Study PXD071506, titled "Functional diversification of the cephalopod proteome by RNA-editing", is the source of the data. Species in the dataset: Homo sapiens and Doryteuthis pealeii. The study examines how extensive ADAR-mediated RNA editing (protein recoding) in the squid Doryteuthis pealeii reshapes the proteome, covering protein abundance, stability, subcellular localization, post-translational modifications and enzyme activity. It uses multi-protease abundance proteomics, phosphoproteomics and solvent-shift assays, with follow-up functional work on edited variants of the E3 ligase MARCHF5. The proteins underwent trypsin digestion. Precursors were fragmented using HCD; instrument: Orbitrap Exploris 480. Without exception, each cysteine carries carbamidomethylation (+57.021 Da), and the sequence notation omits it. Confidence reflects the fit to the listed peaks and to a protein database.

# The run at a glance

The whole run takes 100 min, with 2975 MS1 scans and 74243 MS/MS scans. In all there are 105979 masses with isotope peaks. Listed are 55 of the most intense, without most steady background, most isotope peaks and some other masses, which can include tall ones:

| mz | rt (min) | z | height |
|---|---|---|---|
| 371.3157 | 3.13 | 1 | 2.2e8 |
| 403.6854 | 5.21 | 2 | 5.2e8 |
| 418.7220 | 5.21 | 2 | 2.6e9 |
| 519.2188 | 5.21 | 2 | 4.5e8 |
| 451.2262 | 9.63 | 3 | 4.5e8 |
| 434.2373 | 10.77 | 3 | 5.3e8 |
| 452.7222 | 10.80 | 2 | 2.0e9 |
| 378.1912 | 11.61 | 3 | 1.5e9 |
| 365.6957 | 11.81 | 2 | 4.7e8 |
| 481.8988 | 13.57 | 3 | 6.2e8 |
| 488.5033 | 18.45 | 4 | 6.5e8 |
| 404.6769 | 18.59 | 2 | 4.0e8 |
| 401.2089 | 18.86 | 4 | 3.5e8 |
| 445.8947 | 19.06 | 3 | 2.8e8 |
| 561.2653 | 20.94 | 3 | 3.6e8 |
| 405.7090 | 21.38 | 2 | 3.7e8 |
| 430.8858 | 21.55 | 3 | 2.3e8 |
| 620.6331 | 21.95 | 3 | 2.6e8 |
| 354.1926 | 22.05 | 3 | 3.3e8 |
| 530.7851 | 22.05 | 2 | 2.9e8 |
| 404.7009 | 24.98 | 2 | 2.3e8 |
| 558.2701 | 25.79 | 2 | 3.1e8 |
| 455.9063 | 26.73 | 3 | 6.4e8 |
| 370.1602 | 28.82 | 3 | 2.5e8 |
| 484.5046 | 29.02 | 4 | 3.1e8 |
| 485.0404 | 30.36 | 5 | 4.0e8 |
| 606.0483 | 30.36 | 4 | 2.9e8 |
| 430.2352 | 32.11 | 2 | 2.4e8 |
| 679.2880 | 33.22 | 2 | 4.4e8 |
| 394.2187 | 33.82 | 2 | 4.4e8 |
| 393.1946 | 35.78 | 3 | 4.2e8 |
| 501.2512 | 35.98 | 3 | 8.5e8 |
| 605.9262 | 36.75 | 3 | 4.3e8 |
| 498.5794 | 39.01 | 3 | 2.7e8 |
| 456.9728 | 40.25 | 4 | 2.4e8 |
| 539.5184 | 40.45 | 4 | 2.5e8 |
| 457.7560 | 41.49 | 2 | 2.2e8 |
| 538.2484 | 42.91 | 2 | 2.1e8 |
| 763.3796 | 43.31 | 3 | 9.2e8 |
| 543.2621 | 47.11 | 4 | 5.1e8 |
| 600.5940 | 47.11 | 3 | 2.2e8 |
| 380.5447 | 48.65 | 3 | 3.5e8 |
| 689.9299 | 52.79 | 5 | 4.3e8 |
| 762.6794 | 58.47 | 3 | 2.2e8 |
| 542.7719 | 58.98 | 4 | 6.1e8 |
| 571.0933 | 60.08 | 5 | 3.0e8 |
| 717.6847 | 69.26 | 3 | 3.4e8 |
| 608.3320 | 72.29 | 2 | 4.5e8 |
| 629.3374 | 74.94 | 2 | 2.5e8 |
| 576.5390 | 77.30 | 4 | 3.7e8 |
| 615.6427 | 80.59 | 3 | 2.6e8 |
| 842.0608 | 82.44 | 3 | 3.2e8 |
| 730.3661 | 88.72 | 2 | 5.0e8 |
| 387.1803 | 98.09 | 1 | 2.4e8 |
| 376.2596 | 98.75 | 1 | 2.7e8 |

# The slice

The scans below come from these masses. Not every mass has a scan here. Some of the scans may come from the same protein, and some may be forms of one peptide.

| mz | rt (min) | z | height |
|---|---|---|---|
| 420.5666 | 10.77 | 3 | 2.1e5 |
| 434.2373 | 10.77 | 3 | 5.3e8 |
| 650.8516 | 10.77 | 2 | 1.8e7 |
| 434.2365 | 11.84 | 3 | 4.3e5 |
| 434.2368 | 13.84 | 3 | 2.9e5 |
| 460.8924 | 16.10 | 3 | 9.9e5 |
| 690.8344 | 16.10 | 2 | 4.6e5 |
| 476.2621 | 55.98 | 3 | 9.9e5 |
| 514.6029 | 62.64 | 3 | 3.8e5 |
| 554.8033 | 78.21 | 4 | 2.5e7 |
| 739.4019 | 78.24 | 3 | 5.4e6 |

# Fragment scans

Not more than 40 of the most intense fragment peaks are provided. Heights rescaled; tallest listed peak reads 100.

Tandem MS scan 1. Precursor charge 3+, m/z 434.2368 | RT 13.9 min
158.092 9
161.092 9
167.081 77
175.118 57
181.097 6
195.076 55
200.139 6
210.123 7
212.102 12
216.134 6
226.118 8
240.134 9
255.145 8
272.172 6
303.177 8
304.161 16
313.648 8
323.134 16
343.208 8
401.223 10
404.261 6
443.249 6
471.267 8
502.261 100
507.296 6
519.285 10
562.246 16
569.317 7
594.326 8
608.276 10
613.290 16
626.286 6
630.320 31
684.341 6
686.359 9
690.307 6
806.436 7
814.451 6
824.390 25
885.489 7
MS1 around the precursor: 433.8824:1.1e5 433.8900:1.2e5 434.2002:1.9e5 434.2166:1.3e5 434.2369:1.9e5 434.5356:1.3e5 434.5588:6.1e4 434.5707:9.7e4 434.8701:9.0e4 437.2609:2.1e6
Match: (ac)-ASSKAKSQQAPR [very high]
Source protein: Sodium/potassium-transporting ATPase subunit alpha (A4LAB2, Doryteuthis pealeii)
Fragment matches:
y1: 175.118
y2: 272.172
y3: 343.208
y4: 471.267
y6: 686.359
y7: 814.451
y8: 885.489
y8++: 443.249
y9++: 507.296
y11++: 594.326
y1-NH3: 158.092
y2-NH3: 255.145

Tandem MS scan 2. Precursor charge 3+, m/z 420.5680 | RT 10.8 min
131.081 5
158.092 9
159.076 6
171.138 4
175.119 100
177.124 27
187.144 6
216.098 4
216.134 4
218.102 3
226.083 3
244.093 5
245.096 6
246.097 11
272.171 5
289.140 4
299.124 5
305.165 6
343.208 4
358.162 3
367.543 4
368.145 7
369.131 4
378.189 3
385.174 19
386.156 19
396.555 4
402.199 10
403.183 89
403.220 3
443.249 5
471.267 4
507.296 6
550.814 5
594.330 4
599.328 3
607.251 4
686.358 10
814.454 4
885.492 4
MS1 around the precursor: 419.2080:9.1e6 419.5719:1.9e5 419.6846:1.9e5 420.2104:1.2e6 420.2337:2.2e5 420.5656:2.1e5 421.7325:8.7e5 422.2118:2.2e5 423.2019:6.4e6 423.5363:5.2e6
Match: ASSKAKSQQAPR isolated at M+1 [very high]
Source protein: Sodium/potassium-transporting ATPase subunit alpha (A4LAB2, Doryteuthis pealeii)
Fragment matches:
y1: 175.119
y2: 272.171
y3: 343.208
y4: 471.267
y5: 599.328
y6: 686.358
y7: 814.454
y8: 885.492
y8++: 443.249
y9++: 507.296
y10++: 550.814
y10+++: 367.543
y11++: 594.330
y11+++: 396.555
b2: 159.076
y1-NH3: 158.092
a2: 131.081
int. SQ: 216.098
int. SK: 216.134

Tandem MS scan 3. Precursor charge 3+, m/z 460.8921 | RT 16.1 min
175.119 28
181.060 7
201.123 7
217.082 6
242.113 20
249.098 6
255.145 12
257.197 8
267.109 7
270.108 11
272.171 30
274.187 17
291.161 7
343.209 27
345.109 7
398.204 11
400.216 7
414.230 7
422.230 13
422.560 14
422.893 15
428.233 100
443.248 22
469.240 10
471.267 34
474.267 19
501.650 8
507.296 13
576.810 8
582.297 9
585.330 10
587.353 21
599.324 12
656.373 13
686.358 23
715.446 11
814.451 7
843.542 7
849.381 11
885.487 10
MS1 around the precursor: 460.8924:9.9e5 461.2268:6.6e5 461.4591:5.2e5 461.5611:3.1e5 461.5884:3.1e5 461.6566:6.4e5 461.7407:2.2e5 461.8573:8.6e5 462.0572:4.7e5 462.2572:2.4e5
Compared with scan 1, this peptide measures about 79.97 Da heavier. Recurring here: scan 1's y2, y3, y4, y6, y7, y8, y8++ and y9++.
Match: (ac)-AS(ph)SKAKSQQAPR [low] or (ac)-ASS(ph)KAKSQQAPR [low]
Source protein: Sodium/potassium-transporting ATPase subunit alpha (A4LAB2, Doryteuthis pealeii)
Fragment matches, taking the likeliest candidate:
y1: 175.119
y2: 272.171
y3: 343.209
y4: 471.267
y5: 599.324
y6: 686.358
y7: 814.451
y8: 885.487
y8++: 443.248
y9++: 507.296
y2-NH3: 255.145
y5-NH3: 582.297
b3-H3PO4: 270.108
b4-H3PO4: 398.204
b5-H3PO4: 469.240
precursor-H3PO4+++: 428.233

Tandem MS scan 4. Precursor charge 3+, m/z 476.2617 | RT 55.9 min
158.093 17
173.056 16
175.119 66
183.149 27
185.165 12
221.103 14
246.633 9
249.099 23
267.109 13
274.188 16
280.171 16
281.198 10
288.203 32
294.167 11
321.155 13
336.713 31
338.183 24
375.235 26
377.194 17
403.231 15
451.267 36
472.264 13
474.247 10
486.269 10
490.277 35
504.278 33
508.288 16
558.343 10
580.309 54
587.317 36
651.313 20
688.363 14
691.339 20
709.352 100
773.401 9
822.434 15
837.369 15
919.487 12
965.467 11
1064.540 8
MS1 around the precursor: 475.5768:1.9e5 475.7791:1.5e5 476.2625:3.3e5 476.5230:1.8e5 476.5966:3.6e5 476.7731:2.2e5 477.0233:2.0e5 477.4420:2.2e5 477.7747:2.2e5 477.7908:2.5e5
Match: EHKIPIEELYR [very high]
Source protein: Sodium/potassium-transporting ATPase subunit alpha (A4LAB2, Doryteuthis pealeii)
Fragment matches:
y1: 175.119
y2: 338.183
y3: 451.267
y4: 580.309
y5: 709.352
y6: 822.434
y7: 919.487
b2: 267.109
b4: 508.288
y1-NH3: 158.093
y2-NH3: 321.155
y5-H2O: 691.339
b2-H2O: 249.099
b3-H2O: 377.194
b4-H2O: 490.277
b5-H2O++: 294.167

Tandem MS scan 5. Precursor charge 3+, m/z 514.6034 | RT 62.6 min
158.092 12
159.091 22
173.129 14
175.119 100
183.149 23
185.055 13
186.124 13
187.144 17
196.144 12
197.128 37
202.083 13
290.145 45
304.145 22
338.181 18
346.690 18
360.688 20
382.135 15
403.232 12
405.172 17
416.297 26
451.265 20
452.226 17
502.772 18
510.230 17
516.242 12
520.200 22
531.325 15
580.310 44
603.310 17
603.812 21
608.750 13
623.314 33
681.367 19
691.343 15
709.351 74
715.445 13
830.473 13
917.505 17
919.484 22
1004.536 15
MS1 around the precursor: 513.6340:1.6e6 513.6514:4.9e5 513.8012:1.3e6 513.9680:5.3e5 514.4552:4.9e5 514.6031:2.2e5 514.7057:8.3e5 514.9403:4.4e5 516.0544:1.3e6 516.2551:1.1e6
Against scan 4, the neutral mass is about 115.03 Da heavier. Recurring here: scan 4's y1, y2, y3, y4, y5 and y7. Shifted by that mass: that scan's b2 to 382.135 (b3 here), b4 to 623.314 (b5 here).
Match: DEHKIPIEELYR [very high]
Source protein: Sodium/potassium-transporting ATPase subunit alpha (A4LAB2, Doryteuthis pealeii)
Fragment matches:
y1: 175.119
y2: 338.181
y3: 451.265
y4: 580.310
y5: 709.351
y7: 919.484
b3: 382.135
b4: 510.230
b5: 623.314
b6++: 360.688
y1-NH3: 158.092
y5-H2O: 691.343

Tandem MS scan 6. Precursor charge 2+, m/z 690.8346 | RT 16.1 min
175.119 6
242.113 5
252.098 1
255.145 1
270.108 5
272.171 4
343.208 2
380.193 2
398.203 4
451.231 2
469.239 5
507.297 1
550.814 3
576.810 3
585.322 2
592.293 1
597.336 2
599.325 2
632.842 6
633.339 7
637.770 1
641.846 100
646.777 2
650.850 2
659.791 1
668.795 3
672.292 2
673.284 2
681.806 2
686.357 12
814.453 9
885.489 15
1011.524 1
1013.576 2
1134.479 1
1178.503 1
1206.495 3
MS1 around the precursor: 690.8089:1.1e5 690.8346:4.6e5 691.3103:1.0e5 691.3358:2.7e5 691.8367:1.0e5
Relative to scan 1, the neutral mass is about 79.97 Da heavier. Shared peaks include scan 1's y1, y2, y3, y6, y7, y8 and y9++.
Match: (ac)-AS(ph)SKAKSQQAPR [high] or (ac)-ASS(ph)KAKSQQAPR [very low]
Source protein: Sodium/potassium-transporting ATPase subunit alpha (A4LAB2, Doryteuthis pealeii)
Fragment matches, taking the likeliest candidate:
y1: 175.119
y2: 272.171
y3: 343.208
y5: 599.325
y6: 686.357
y7: 814.453
y8: 885.489
y9: 1013.576
y9++: 507.297
y10++: 550.814
y2-NH3: 255.145
y11-H3PO4++: 585.322
b3-H3PO4: 270.108
b4-H3PO4: 398.203
b5-H3PO4: 469.239
b6-H3PO4: 597.336
b10-H3PO4: 1011.524
precursor-H3PO4++: 641.846

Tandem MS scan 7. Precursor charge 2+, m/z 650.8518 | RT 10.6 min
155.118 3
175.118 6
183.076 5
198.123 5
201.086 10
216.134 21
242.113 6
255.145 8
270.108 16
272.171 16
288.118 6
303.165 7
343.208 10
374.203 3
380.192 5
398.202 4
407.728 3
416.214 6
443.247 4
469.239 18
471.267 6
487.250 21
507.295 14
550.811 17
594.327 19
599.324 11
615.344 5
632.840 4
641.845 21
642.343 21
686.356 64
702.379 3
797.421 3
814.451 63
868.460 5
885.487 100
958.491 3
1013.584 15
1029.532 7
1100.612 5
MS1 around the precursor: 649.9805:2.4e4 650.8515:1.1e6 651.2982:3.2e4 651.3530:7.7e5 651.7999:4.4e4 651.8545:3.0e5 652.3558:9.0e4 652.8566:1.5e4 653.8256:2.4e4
The same neutral mass as scan 1, in a different charge state, but 3 min earlier. Recurring here: scan 1's y3, y4, y6, y7, y8, y8++, y9++ and y11++.
Match: (ac)-ASSKAKSQQAPR [very high]
Source protein: Sodium/potassium-transporting ATPase subunit alpha (A4LAB2, Doryteuthis pealeii)
Fragment matches:
y1: 175.118
y2: 272.171
y3: 343.208
y4: 471.267
y5: 599.324
y6: 686.356
y7: 814.451
y7++: 407.728
y8: 885.487
y8++: 443.247
y9: 1013.584
y9++: 507.295
y10: 1100.612
y10++: 550.811
y11++: 594.327
b2: 201.086
b3: 288.118
b4: 416.214
b5: 487.250
b6: 615.344
b7: 702.379
b9: 958.491
b10: 1029.532
y2-NH3: 255.145
y7-NH3: 797.421
y8-NH3: 868.460
b2-H2O: 183.076
b3-H2O: 270.108
b4-H2O: 398.202
b5-H2O: 469.239
precursor-H2O++: 641.845
precursor-NH3++: 642.343
int. SK-H2O: 198.123
int. SK: 216.134
int. SSK: 303.165
int. SSKA: 374.203

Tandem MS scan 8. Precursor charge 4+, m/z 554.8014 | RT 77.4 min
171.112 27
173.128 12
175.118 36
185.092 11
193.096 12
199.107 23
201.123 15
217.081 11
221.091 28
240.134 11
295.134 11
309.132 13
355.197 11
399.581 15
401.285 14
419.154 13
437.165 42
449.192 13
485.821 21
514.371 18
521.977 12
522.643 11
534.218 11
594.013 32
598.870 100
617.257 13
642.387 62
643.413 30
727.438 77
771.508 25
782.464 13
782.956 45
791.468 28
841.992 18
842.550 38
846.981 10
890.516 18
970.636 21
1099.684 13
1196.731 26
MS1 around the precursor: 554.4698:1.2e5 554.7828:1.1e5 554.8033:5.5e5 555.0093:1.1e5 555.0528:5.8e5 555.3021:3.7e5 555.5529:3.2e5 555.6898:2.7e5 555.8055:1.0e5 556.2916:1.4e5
Match: YGTDPTQGLSPEKAKEILLR [very high]
Source protein: Sodium/potassium-transporting ATPase subunit alpha (A4LAB2, Doryteuthis pealeii)
Fragment matches:
y1: 175.118
y3: 401.285
y4: 514.371
y5: 643.413
y6: 771.508
y7: 842.550
y8: 970.636
y8++: 485.821
y9: 1099.684
y10: 1196.731
y10++: 598.870
y10+++: 399.581
y11++: 642.387
y13++: 727.438
y14++: 791.468
y15++: 841.992
y16++: 890.516
y16+++: 594.013
b2: 221.091
b4: 437.165
b5: 534.218
y14-H2O++: 782.464
y14-NH3++: 782.956
b4-H2O: 419.154
b6-H2O: 617.257
a2: 193.096
int. GL: 171.112
int. LS-CO: 173.128
int. SP: 185.092
int. PT: 199.107
int. LS: 201.123
int. TD: 217.081
int. PEK: 355.197

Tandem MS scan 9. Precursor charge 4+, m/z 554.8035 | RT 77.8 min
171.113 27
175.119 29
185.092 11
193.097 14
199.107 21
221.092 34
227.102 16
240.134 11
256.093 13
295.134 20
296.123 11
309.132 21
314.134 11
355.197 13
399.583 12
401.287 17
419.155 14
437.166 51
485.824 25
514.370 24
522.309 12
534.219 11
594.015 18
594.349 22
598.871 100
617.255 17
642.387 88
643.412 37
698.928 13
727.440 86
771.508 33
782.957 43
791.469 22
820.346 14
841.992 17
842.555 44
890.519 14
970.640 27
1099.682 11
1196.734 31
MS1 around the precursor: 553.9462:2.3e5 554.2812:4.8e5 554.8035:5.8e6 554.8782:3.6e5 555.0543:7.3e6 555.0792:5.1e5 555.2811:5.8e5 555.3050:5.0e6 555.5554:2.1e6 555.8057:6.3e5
Same precursor as scan 8 and at about the same time. Recurring here: that scan's y10++, y10+++, y11++, y13++, y14++, y15++, y16++ and y16+++.
Match: YGTDPTQGLSPEKAKEILLR [very high]
Source protein: Sodium/potassium-transporting ATPase subunit alpha (A4LAB2, Doryteuthis pealeii)
Fragment matches:
y1: 175.119
y3: 401.287
y4: 514.370
y5: 643.412
y6: 771.508
y8: 970.640
y8++: 485.824
y9: 1099.682
y10: 1196.734
y10++: 598.871
y10+++: 399.583
y11++: 642.387
y12++: 698.928
y13++: 727.440
y14++: 791.469
y15++: 841.992
y16++: 890.519
y16+++: 594.015
b2: 221.092
b4: 437.166
b5: 534.219
b8: 820.346
y14-NH3++: 782.957
b4-H2O: 419.155
b6-H2O: 617.255
a2: 193.097
int. GL: 171.113
int. SP: 185.092
int. PT: 199.107
int. PE: 227.102
int. TDP-H2O: 296.123
int. TDP: 314.134
int. PEK: 355.197
y16+++ isotope: 594.349

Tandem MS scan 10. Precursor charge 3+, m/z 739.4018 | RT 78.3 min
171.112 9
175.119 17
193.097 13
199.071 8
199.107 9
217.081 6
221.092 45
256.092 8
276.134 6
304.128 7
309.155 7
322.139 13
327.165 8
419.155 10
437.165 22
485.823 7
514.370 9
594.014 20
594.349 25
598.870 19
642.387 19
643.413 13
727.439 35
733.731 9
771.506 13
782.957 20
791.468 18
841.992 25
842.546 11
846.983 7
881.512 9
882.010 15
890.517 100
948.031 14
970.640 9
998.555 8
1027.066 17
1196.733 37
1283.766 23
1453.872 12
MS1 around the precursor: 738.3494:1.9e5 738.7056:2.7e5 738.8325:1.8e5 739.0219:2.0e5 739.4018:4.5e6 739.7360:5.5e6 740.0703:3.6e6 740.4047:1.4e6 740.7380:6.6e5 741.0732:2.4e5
Same neutral mass as scan 9, at another charge. Shared peaks include that scan's y8++, y10, y10++, y11++, y13++, y14++, y15++ and y16++.
Match: YGTDPTQGLSPEKAKEILLR [very high]
Source protein: Sodium/potassium-transporting ATPase subunit alpha (A4LAB2, Doryteuthis pealeii)
Fragment matches:
y1: 175.119
y4: 514.370
y5: 643.413
y6: 771.506
y7: 842.546
y8: 970.640
y8++: 485.823
y10: 1196.733
y10++: 598.870
y11: 1283.766
y11++: 642.387
y13: 1453.872
y13++: 727.439
y14++: 791.468
y15++: 841.992
y16++: 890.517
y17++: 948.031
y18++: 998.555
y19++: 1027.066
b2: 221.092
b3: 322.139
b4: 437.165
y14-NH3++: 782.957
y16-H2O++: 881.512
y16-NH3++: 882.010
b3-H2O: 304.128
b4-H2O: 419.155
a2: 193.097
precursor-NH3+++: 733.731
int. GL: 171.112
int. TD-H2O: 199.071
int. PT: 199.107
int. TD: 217.081
int. PTQ-H2O: 309.155
int. PTQ: 327.165

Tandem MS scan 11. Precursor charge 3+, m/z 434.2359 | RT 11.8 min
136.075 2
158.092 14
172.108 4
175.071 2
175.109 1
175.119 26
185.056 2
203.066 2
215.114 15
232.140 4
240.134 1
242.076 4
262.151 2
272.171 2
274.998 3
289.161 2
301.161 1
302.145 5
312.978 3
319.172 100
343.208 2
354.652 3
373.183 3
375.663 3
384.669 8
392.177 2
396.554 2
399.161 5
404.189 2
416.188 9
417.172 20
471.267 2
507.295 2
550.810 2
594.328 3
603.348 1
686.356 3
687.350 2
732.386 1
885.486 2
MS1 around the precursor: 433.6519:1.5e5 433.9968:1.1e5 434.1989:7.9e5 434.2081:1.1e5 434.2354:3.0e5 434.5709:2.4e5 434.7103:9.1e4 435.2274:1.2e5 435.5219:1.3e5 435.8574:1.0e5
Same precursor as scan 1, but 2 min earlier. The peaks in common include scan 1's y1, y2, y3, y4, y6, y8, y9++ and y11++.
Match: (ac)-ASSKAKSQQAPR [very high]
Source protein: Sodium/potassium-transporting ATPase subunit alpha (A4LAB2, Doryteuthis pealeii)
Fragment matches:
y1: 175.119
y2: 272.171
y3: 343.208
y3++: 172.108
y4: 471.267
y6: 686.356
y8: 885.486
y9++: 507.295
y10++: 550.810
y11++: 594.328
y11+++: 396.554
y1-NH3: 158.092

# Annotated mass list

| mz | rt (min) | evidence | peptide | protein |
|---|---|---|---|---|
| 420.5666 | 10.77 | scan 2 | ASSKAKSQQAPR isolated at M+1 | Sodium/potassium-transporting ATPase subunit alpha (A4LAB2) |
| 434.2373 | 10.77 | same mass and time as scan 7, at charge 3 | (ac)-ASSKAKSQQAPR | Sodium/potassium-transporting ATPase subunit alpha (A4LAB2) |
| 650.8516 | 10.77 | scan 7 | (ac)-ASSKAKSQQAPR | Sodium/potassium-transporting ATPase subunit alpha (A4LAB2) |
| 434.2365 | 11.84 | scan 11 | (ac)-ASSKAKSQQAPR | Sodium/potassium-transporting ATPase subunit alpha (A4LAB2) |
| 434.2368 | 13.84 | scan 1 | (ac)-ASSKAKSQQAPR | Sodium/potassium-transporting ATPase subunit alpha (A4LAB2) |
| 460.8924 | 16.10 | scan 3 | (ac)-AS(ph)SKAKSQQAPR (site uncertain) | Sodium/potassium-transporting ATPase subunit alpha (A4LAB2) |
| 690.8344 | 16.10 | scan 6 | (ac)-AS(ph)SKAKSQQAPR (site uncertain) | Sodium/potassium-transporting ATPase subunit alpha (A4LAB2) |
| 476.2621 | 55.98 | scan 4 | EHKIPIEELYR | Sodium/potassium-transporting ATPase subunit alpha (A4LAB2) |
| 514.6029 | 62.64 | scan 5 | DEHKIPIEELYR | Sodium/potassium-transporting ATPase subunit alpha (A4LAB2) |
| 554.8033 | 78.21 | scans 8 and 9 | YGTDPTQGLSPEKAKEILLR | Sodium/potassium-transporting ATPase subunit alpha (A4LAB2) |
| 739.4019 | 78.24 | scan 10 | YGTDPTQGLSPEKAKEILLR | Sodium/potassium-transporting ATPase subunit alpha (A4LAB2) |

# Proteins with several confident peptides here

- Scans 1, 2, 3, 4, 5, 6, 7, 8, 9, 10 and 11: 4 peptides of Sodium/potassium-transporting ATPase subunit alpha (A4LAB2, Doryteuthis pealeii). These scans cover residues 2-13, 47-58 and 60-79 of its 1028 residues.